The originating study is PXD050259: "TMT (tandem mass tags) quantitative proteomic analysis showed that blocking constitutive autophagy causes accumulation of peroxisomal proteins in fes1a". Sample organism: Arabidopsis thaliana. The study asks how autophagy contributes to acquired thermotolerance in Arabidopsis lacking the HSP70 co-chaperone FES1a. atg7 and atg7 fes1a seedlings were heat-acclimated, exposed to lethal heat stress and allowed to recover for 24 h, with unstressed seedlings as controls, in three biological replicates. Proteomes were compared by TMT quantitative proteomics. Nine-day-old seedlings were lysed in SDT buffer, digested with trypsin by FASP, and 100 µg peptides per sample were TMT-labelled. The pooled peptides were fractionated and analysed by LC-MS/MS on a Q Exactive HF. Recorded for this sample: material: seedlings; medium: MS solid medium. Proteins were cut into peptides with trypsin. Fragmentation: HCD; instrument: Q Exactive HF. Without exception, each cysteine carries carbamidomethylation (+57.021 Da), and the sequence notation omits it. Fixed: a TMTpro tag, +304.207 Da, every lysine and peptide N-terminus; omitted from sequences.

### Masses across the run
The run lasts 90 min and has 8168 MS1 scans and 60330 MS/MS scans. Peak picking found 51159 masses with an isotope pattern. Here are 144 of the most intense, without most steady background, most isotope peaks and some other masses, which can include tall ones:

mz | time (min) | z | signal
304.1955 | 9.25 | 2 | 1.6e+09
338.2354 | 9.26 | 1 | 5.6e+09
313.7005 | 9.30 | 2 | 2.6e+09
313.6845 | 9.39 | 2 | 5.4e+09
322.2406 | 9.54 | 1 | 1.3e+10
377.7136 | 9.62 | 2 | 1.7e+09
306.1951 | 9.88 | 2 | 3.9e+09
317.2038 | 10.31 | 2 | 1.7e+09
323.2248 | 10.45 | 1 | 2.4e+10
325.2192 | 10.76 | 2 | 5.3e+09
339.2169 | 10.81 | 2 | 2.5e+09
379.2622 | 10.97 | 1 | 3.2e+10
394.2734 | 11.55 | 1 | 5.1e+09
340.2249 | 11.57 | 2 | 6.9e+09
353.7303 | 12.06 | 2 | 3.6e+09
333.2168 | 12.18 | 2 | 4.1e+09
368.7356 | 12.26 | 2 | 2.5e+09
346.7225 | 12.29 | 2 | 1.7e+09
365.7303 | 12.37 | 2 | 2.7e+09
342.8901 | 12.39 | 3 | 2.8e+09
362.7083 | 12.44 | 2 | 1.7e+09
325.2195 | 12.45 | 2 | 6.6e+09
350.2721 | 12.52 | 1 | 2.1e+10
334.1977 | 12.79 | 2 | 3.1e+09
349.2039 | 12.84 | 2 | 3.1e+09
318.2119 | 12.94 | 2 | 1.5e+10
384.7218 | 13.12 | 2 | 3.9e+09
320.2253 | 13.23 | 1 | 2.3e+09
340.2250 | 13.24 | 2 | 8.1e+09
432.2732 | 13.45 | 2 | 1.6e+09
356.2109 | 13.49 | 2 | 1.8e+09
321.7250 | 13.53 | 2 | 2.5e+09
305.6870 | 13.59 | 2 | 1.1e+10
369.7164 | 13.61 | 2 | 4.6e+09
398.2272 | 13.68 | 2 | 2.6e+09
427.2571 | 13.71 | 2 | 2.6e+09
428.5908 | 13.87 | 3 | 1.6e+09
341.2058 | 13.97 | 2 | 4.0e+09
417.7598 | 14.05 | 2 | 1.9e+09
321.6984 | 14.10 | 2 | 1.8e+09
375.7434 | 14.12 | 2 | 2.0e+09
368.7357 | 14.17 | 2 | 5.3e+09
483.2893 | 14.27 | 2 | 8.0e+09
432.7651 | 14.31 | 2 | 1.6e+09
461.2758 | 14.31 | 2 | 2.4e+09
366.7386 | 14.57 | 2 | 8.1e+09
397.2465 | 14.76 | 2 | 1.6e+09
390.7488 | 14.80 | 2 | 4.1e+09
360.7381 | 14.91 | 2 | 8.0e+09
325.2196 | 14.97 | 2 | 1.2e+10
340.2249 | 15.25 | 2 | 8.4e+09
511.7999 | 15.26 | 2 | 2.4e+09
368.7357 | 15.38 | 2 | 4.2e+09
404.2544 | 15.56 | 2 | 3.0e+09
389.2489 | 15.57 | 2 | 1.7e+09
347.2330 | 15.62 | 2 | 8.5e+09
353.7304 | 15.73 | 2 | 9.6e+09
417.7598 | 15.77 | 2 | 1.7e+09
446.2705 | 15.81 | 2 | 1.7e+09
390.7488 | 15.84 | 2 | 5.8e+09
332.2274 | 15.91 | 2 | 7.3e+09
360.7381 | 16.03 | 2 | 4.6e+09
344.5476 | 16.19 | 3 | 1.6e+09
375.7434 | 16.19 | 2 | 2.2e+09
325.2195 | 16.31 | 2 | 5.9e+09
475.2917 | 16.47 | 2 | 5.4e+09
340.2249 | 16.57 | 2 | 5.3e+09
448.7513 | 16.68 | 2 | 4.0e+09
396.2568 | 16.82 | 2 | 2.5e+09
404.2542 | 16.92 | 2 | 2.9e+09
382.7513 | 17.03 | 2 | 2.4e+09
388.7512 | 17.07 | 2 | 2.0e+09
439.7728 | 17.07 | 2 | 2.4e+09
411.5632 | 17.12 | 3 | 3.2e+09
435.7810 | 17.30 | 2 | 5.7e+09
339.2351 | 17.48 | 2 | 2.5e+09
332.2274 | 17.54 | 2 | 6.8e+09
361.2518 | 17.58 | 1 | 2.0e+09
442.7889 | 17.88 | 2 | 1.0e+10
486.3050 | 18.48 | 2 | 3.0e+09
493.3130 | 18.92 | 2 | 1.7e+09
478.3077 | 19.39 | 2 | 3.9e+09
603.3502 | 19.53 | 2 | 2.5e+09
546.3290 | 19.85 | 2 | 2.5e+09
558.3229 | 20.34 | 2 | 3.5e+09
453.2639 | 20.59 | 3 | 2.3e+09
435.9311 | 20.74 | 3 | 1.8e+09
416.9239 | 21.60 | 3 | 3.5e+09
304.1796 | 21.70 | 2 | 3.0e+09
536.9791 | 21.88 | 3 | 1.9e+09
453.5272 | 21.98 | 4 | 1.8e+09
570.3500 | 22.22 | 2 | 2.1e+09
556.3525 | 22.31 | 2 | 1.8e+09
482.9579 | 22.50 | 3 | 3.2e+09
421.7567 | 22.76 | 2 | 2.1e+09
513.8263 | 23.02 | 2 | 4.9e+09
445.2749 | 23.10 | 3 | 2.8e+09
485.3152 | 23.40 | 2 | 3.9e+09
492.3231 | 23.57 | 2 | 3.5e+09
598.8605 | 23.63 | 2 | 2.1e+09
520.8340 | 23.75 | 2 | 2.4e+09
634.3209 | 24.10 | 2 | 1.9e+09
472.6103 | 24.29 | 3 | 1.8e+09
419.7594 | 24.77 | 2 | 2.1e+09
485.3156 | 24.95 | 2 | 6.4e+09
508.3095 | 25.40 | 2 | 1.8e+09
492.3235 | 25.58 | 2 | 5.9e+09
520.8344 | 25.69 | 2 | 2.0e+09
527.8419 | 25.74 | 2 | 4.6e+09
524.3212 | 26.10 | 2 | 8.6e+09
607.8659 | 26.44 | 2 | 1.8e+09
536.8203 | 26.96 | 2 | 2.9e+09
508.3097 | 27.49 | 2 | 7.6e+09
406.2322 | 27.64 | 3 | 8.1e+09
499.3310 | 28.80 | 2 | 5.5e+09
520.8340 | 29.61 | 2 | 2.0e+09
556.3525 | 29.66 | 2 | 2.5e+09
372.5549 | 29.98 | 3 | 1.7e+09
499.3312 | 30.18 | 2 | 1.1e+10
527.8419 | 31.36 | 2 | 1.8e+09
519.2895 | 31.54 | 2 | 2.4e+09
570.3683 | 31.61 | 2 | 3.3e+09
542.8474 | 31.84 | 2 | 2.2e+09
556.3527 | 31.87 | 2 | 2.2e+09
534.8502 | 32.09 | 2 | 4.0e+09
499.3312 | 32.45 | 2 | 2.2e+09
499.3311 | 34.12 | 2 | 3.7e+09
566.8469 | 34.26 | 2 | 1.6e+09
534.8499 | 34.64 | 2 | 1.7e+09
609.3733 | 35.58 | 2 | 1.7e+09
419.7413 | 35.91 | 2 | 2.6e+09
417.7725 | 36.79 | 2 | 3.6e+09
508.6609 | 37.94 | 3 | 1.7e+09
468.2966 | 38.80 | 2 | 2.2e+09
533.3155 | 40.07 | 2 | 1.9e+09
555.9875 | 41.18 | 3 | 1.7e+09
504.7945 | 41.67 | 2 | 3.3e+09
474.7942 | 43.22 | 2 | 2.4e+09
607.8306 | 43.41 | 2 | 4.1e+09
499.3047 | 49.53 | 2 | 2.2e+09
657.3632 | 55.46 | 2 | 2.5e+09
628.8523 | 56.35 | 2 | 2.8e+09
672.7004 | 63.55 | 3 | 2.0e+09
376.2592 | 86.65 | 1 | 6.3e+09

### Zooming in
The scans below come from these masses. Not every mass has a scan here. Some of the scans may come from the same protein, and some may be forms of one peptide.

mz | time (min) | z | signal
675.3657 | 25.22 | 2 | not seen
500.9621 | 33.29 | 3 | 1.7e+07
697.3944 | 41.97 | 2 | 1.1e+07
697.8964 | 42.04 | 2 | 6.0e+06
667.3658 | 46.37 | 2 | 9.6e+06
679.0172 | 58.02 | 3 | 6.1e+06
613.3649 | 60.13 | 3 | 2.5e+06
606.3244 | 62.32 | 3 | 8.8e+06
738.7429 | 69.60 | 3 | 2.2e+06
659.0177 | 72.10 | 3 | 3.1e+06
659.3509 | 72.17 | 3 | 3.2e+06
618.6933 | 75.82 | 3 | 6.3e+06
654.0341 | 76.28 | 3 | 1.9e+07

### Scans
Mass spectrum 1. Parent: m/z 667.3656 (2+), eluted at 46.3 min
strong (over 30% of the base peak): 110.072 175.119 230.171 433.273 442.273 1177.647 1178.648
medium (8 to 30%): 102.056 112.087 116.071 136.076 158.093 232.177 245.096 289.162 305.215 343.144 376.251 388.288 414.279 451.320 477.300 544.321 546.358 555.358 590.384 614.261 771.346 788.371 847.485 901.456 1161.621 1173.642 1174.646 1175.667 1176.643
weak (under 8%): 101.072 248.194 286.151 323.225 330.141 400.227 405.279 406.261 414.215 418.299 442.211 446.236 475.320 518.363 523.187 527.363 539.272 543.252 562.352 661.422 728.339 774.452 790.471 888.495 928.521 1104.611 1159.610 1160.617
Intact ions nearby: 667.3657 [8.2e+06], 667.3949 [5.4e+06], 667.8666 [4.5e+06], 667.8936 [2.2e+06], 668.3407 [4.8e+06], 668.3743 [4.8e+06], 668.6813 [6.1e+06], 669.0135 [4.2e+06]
Peak assignments: 175.12 (y1 +R), 446.24 (y4 +VGD), 788.37 (y7 +PMN), 901.46 (y8 +L), 433.27 (b1 +Q), 546.36 (b2 +L), 774.45 (b4 +PM), 888.50 (b5 +N), 1159.61 (b8 +VGD), 158.09 (y1-NH3), 330.14 (y3-NH3), 543.25 (y5-NH3), 771.35 (y7-NH3), 405.28 (a1), 518.36 (a2), 343.14 (PMN internal), 442.21 (PMNV internal), 614.26 (PMNVGD internal), 101.07 (immonium Q), 112.09 (immonium R-NH3), 305.22 (intact tag), 1160.62 (b8 M+1), 1161.62 (b8 M+2)
First choice: QLPMNVGDR
Posterior probability: 99%
Could also be: nothing close
Protein: Glycosyl hydrolase family protein (BGLC1, A0A1P8BG25)

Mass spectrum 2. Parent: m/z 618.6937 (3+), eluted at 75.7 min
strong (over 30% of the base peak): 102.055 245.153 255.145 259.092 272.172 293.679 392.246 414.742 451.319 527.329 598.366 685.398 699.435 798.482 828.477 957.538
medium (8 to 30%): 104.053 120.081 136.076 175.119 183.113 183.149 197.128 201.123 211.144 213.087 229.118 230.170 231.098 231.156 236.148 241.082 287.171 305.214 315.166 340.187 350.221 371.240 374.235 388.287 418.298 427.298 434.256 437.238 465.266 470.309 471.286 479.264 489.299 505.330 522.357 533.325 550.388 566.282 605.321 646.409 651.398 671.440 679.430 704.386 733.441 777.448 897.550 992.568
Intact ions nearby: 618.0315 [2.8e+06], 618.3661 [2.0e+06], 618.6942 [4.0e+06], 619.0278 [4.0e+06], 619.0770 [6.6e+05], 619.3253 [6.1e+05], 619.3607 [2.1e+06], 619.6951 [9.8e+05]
Peak assignments: 175.12 (y1 +R), 272.17 (y2 +P), 371.24 (y3 +V), 470.31 (y4 +V), 527.33 (y5 +G), 598.37 (y6 +A), 685.40 (y7 +S), 798.48 (y8 +I), 897.55 (y9 +V), 392.25 (b1 +S), 489.30 (b2 +P), 699.44 (b4 +PI), 828.48 (b5 +E), 255.15 (y2-NH3), 471.29 (b2-H2O), 671.44 (a4), 183.11 (IS-H2O internal), 183.15 (PI-CO internal), 197.13 (VP internal), 201.12 (IS internal), 211.14 (PI internal), 229.12 (EV internal), 231.10 (EE-CO internal), 241.08 (EE-H2O internal), 259.09 (EE internal), 315.17 (SAGV internal), 340.19 (PIE internal), 437.24 (PPIE internal), 566.28 (PPIEE internal), 102.06 (immonium E), 305.21 (intact tag)
First choice: SPPIEEVISAGVVPR
Posterior probability: 99%
Could also be: nothing close
Protein: Importin subunit alpha-1 (IMPA1, Q96321)

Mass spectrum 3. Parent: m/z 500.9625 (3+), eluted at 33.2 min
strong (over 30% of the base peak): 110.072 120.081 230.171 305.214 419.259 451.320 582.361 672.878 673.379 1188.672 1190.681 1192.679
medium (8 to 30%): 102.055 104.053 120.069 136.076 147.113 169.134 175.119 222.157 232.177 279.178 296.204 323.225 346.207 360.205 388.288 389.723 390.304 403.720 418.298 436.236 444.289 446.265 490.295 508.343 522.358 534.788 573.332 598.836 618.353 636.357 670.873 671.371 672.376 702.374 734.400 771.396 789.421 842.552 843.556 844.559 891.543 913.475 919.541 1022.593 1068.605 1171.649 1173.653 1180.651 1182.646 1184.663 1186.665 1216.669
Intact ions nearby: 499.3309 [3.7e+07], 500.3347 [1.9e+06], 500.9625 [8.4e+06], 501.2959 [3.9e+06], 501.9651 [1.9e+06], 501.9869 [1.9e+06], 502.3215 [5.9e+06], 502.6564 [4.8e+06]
Peak assignments: 451.32 (y1 +K), 582.36 (y2 +M), 360.21 (b3++ +REE), 403.72 (b4++ +S), 573.33 (b2-NH3), 702.37 (b3-NH3), 789.42 (b4-NH3), 102.06 (immonium E), 104.05 (immonium M), 305.21 (intact tag)
First choice: REESLMK
Posterior probability: 80%
Could also be: nothing close
Protein: Importin subunit alpha-1 (IMPA1, Q96321), if the peptide is right

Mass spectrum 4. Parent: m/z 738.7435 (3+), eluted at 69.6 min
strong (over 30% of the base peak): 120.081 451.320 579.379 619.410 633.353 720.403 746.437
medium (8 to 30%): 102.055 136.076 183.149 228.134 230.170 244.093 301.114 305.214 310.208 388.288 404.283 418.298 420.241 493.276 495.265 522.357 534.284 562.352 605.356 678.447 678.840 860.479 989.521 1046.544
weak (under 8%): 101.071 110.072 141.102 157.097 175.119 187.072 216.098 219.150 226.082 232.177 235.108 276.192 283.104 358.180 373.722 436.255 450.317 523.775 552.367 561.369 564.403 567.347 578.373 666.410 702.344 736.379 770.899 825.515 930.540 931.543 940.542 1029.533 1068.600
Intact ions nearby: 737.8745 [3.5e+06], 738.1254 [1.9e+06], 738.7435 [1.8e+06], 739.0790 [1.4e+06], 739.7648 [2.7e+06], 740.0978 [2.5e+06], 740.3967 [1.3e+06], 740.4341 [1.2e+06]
Peak assignments: 451.32 (y1 +K), 579.38 (y2 +Q), 678.45 (y3 +V), 825.52 (y4 +F), 940.54 (y5 +D), 1068.60 (y7 +GA), 420.24 (b1 +D), 534.28 (b3 +GG), 633.35 (b4 +V), 746.44 (b5 +L), 860.48 (b6 +N), 989.52 (b7 +E), 1046.54 (b8 +G), 561.37 (y2-H2O), 562.35 (y2-NH3), 605.36 (a4), 157.10 (GV internal), 187.07 (EG internal), 216.10 (NE-CO internal), 226.08 (NE-H2O internal), 228.13 (LN internal), 244.09 (NE internal), 283.10 (NEG-H2O internal), 301.11 (NEG internal), 101.07 (immonium Q), 102.06 (immonium E), 120.08 (immonium F), 305.21 (intact tag)
First choice: DGGVLNEGVGADFVQK via the M+1 peak
Posterior probability: 99%
Could also be: nothing close
Protein: Phosphoacetylglucosamine mutase (DRT101, P57750)

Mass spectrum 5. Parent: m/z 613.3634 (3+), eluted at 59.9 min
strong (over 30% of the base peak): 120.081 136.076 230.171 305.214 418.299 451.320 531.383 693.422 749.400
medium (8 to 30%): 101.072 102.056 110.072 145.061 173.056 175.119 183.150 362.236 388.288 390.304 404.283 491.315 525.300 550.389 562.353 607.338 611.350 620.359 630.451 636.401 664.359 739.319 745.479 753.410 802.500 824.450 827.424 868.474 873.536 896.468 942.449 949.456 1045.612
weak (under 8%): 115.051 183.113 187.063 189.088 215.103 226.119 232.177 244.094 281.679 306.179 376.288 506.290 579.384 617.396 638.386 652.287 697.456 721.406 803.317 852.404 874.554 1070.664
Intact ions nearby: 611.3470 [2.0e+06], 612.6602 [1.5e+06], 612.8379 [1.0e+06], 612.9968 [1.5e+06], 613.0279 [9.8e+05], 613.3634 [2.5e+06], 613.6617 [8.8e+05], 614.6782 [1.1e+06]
Peak assignments: 451.32 (y1 +K), 579.38 (y2 +Q), 636.40 (y3 +G), 693.42 (y4 +G), 418.30 (b1 +L), 531.38 (b2 +L), 630.45 (b3 +V), 745.48 (b4 +D), 802.50 (b5 +G), 873.54 (b6 +A), 562.35 (y2-NH3), 281.68 (y2-NH3++), 390.30 (a1), 244.09 (DGA internal), 101.07 (immonium Q), 305.21 (intact tag)
First choice: LLVDGAN(deam)GVGGQK via the M+1 peak
Posterior probability: 85%
Could also be: nothing close
Protein: Phosphoacetylglucosamine mutase (DRT101, P57750)

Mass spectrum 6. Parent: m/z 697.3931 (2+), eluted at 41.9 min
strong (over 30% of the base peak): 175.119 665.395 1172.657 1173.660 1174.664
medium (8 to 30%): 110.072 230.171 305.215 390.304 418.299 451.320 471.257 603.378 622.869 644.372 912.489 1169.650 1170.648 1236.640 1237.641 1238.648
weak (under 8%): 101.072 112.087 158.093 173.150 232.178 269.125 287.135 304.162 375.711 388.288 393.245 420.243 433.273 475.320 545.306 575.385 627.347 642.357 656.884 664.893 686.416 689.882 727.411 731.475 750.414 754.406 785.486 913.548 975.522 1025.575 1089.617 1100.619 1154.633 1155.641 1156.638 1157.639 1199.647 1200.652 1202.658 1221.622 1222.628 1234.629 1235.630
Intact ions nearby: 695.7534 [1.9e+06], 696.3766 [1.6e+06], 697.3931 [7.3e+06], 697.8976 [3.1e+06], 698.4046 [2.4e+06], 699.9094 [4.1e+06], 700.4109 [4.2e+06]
Peak assignments: 175.12 (y1 +R), 304.16 (y2 +E), 545.31 (y4 +QI), 644.37 (y5 +V), 418.30 (b1 +I), 475.32 (b2 +G), 603.38 (b3 +Q), 750.41 (b4 +M(ox)), 158.09 (y1-NH3), 287.14 (y2-NH3), 627.35 (y5-NH3), 727.41 (y6-CH4SO), 912.49 (y8-CH4SO), 686.42 (b4-CH4SO), 785.49 (b5-CH4SO), 913.55 (b6-CH4SO), 390.30 (a1), 575.39 (a3), 665.40 (precursor-CH4SO++), 101.07 (immonium Q), 112.09 (immonium R-NH3), 305.22 (intact tag)
First choice: IGQM(ox)VQIER
Posterior probability: 99%
Could also be: nothing close
Protein: Glycosyl hydrolase family protein (BGLC1, A0A1P8BG25)

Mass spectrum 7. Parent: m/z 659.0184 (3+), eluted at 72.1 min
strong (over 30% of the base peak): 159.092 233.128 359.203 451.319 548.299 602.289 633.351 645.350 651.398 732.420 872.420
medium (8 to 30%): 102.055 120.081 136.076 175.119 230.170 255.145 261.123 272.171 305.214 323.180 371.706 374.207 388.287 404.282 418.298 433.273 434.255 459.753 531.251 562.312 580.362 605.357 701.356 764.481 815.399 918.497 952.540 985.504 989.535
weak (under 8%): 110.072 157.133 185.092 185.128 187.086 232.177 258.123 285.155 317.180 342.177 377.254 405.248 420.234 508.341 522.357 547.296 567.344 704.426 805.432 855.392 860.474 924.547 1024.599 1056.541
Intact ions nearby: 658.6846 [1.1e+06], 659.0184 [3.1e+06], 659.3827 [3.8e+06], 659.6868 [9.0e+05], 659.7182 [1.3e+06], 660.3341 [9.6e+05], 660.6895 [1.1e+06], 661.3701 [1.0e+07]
Peak assignments: 175.12 (y1 +R), 272.17 (y2 +P), 359.20 (y3 +S), 531.25 (y5 +GD), 602.29 (y6 +A), 701.36 (y7 +V), 815.40 (y8 +N), 872.42 (y9 +G), 985.50 (y10 +L), 1056.54 (y11 +A), 434.26 (b1 +E), 562.31 (b2 +Q), 633.35 (b3 +A), 732.42 (b4 +V), 918.50 (b5 +W), 989.54 (b6 +A), 255.15 (y2-NH3), 342.18 (y3-NH3), 855.39 (y9-NH3), 605.36 (a3), 704.43 (a4), 157.13 (AL-CO internal), 185.09 (SP internal), 185.13 (AL internal), 258.12 (WA internal), 285.16 (LGN internal), 102.06 (immonium E), 159.09 (immonium W), 305.21 (intact tag)
First choice: EQAVWALGNVAGDSPR via the M+1 peak
Posterior probability: 99%
Could also be: nothing close
Protein: Importin subunit alpha-1 (IMPA1, Q96321) (or a close relative)

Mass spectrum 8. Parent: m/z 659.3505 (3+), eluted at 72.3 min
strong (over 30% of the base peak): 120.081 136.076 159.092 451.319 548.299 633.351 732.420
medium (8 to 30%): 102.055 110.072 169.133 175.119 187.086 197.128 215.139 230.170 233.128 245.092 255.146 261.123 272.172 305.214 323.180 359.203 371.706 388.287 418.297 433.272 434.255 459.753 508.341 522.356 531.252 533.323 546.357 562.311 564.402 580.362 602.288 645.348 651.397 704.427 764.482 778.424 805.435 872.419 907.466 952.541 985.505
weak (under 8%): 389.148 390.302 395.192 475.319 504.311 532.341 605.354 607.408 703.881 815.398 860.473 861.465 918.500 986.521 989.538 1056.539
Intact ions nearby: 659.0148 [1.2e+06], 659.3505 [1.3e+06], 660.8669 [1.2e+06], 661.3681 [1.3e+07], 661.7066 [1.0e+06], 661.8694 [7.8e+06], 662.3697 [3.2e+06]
Peak assignments: 175.12 (y1 +R), 272.17 (y2 +P), 359.20 (y3 +S), 531.25 (y5 +GD), 602.29 (y6 +A), 815.40 (y8 +NV), 872.42 (y9 +G), 985.51 (y10 +L), 1056.54 (y11 +A), 434.26 (b1 +E), 562.31 (b2 +Q), 633.35 (b3 +A), 732.42 (b4 +V), 918.50 (b5 +W), 989.54 (b6 +A), 255.15 (y2-NH3), 605.35 (a3), 704.43 (a4), 102.06 (immonium E), 159.09 (immonium W), 305.21 (intact tag)
First choice: EQAVWALGNVAGDSPR via the M+2 peak
Posterior probability: 99%
Could also be: nothing close
Protein: Importin subunit alpha-1 (IMPA1, Q96321) (or a close relative)

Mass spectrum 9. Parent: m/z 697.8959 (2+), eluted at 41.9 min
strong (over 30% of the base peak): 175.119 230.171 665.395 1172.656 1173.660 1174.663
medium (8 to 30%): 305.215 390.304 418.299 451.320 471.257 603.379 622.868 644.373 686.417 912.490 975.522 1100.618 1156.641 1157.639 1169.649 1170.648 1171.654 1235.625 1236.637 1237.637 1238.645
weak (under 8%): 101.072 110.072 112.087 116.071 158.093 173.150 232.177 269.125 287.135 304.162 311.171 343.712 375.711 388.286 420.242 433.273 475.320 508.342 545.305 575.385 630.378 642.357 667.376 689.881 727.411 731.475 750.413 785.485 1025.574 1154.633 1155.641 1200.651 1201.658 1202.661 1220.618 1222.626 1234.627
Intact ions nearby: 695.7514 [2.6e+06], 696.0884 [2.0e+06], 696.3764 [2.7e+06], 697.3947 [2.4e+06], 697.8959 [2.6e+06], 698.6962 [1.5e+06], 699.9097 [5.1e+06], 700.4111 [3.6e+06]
Peak assignments: 175.12 (y1 +R), 304.16 (y2 +E), 545.31 (y4 +QI), 644.37 (y5 +V), 418.30 (b1 +I), 475.32 (b2 +G), 603.38 (b3 +Q), 750.41 (b4 +M(ox)), 158.09 (y1-NH3), 287.14 (y2-NH3), 727.41 (y6-CH4SO), 912.49 (y8-CH4SO), 686.42 (b4-CH4SO), 785.49 (b5-CH4SO), 1201.66 (b8-H2O), 390.30 (a1), 575.39 (a3), 665.40 (precursor-CH4SO++), 101.07 (immonium Q), 112.09 (immonium R-NH3), 305.22 (intact tag), 1202.66 (b8-H2O M+1)
First choice: IGQM(ox)VQIER via the M+1 peak
Posterior probability: 99%
Could also be: nothing close
Protein: Glycosyl hydrolase family protein (BGLC1, A0A1P8BG25)

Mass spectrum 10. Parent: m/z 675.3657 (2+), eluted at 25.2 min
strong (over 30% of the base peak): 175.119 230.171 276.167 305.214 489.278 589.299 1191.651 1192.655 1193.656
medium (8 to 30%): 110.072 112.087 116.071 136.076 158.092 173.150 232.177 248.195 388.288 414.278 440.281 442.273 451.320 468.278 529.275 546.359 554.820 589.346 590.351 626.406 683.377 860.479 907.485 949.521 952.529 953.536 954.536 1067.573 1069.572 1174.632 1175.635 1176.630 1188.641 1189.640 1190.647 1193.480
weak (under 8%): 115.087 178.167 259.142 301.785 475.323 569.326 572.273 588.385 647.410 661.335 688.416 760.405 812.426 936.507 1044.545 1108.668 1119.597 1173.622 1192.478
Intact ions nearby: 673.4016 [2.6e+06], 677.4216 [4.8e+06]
Peak assignments: 175.12 (y1 +R), 489.28 (y5), 661.34 (y7 +GD), 760.41 (y8 +V), 907.49 (y9 +F), 442.27 (b1 +H), 589.35 (b2 +F), 688.42 (b3 +V), 860.48 (b5 +GD), 1174.63 (b9), 158.09 (y1-NH3), 529.28 (b8-H2O++), 414.28 (a1), 110.07 (immonium H), 112.09 (immonium R-NH3), 305.21 (intact tag), 590.35 (b2 M+1), 1175.64 (b9 M+1)
First choice: HFVGDGGTVR via the M+1 peak
Posterior probability: 95%
Could also be: nothing close
Protein: Glycosyl hydrolase family protein (BGLC1, A0A1P8BG25)

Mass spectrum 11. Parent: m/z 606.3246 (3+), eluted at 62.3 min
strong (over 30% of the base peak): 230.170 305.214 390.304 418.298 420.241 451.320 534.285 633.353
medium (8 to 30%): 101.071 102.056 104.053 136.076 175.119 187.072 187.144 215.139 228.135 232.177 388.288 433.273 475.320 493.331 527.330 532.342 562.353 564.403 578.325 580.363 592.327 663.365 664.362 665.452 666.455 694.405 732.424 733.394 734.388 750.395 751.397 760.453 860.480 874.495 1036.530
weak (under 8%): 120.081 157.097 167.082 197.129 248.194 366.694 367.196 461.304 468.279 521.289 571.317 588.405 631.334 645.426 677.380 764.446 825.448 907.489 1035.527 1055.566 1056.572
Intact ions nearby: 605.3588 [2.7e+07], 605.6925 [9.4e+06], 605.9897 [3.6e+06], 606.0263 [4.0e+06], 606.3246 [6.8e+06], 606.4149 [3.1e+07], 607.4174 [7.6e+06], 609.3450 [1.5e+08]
Peak assignments: 451.32 (y1 +K), 580.36 (y2 +E), 694.41 (y3 +N), 825.45 (y4 +M), 420.24 (b1 +D), 534.29 (b2 +N), 633.35 (b3 +V), 732.42 (b4 +V), 860.48 (b5 +Q), 562.35 (y2-H2O), 677.38 (y3-NH3), 101.07 (immonium Q), 102.06 (immonium E), 104.05 (immonium M), 305.21 (intact tag)
First choice: DNVVQMMNEK via the M+1 peak
Posterior probability: 99%
Could also be: nothing close
Protein: Furry (F13G24.260, Q9SD78)

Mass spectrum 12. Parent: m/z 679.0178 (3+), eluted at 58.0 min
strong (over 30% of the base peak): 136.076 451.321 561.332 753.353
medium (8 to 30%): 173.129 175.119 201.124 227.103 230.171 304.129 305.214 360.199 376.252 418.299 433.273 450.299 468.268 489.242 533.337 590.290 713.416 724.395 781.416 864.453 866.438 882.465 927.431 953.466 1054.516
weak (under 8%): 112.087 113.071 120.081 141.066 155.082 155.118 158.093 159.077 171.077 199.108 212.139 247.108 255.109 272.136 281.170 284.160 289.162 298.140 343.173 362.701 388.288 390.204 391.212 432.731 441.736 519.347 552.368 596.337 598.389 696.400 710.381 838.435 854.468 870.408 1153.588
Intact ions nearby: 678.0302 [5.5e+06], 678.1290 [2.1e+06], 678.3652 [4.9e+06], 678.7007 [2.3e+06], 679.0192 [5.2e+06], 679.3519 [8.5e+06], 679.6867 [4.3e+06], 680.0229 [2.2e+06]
Peak assignments: 175.12 (y1 +R), 289.16 (y2 +N), 360.20 (y3 +A), 489.24 (y4 +E), 590.29 (y5 +T), 753.35 (y6 +Y), 866.44 (y7 +L), 953.47 (y8 +S), 1054.52 (y9 +T), 1153.59 (y10 +V), 376.25 (b1 +A), 433.27 (b2 +G), 561.33 (b3 +Q), 724.40 (b4 +Y), 781.42 (b5 +G), 882.47 (b6 +T), 158.09 (y1-NH3), 272.14 (y2-NH3), 343.17 (y3-NH3), 864.45 (b6-H2O), 533.34 (a3), 696.40 (a4), 854.47 (a6), 141.07 (GT-H2O internal), 159.08 (GT internal), 173.13 (TV-CO internal), 201.12 (TV internal), 112.09 (immonium R-NH3), 136.08 (immonium Y), 305.21 (intact tag)
First choice: AGQYGTVTSLYTEANR
Posterior probability: 99%
Could also be: nothing close
Protein: DEAD-box ATP-dependent RNA helicase 22 (RH22, Q944S1)

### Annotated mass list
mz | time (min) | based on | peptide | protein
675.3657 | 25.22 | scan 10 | HFVGDGGTVR via the M+1 peak | BGLC1
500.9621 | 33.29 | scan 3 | REESLMK (uncertain) | IMPA1, if the peptide is right
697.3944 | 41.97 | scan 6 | IGQM(ox)VQIER | BGLC1
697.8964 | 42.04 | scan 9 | IGQM(ox)VQIER via the M+1 peak | BGLC1
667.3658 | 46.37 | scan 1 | QLPMNVGDR | BGLC1
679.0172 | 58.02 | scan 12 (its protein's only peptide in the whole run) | AGQYGTVTSLYTEANR | RH22 (rests on one peptide)
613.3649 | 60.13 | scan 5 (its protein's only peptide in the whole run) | LLVDGAN(deam)GVGGQK via the M+1 peak | DRT101 (rests on one peptide)
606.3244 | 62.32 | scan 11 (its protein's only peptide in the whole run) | DNVVQMMNEK via the M+1 peak | F13G24.260 (rests on one peptide)
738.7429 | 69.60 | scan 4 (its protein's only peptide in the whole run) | DGGVLNEGVGADFVQK via the M+1 peak | DRT101 (rests on one peptide)
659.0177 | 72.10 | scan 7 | EQAVWALGNVAGDSPR via the M+1 peak | IMPA1 (or a close relative)
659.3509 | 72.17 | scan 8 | EQAVWALGNVAGDSPR via the M+2 peak | IMPA1 (or a close relative)
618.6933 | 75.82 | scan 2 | SPPIEEVISAGVVPR | IMPA1
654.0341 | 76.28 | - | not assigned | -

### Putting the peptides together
- Scans 1, 6, 9 and 10: 3 peptides of Glycosyl hydrolase family protein (BGLC1, A0A1P8BG25). These scans cover residues 128-136, 305-314 and 675-683 of its 702 residues.
- Scans 2, 7 and 8: 2 peptides of Importin subunit alpha-1 (IMPA1, Q96321). These scans cover residues 105-119 and 176-191 of its 532 residues. 1 of the peptides could also come from a close relative. Scan 3 may belong here too.
- Scans 4 and 5: 2 peptides of Phosphoacetylglucosamine mutase (DRT101, P57750). These scans cover residues 217-229 and 250-265 of its 556 residues.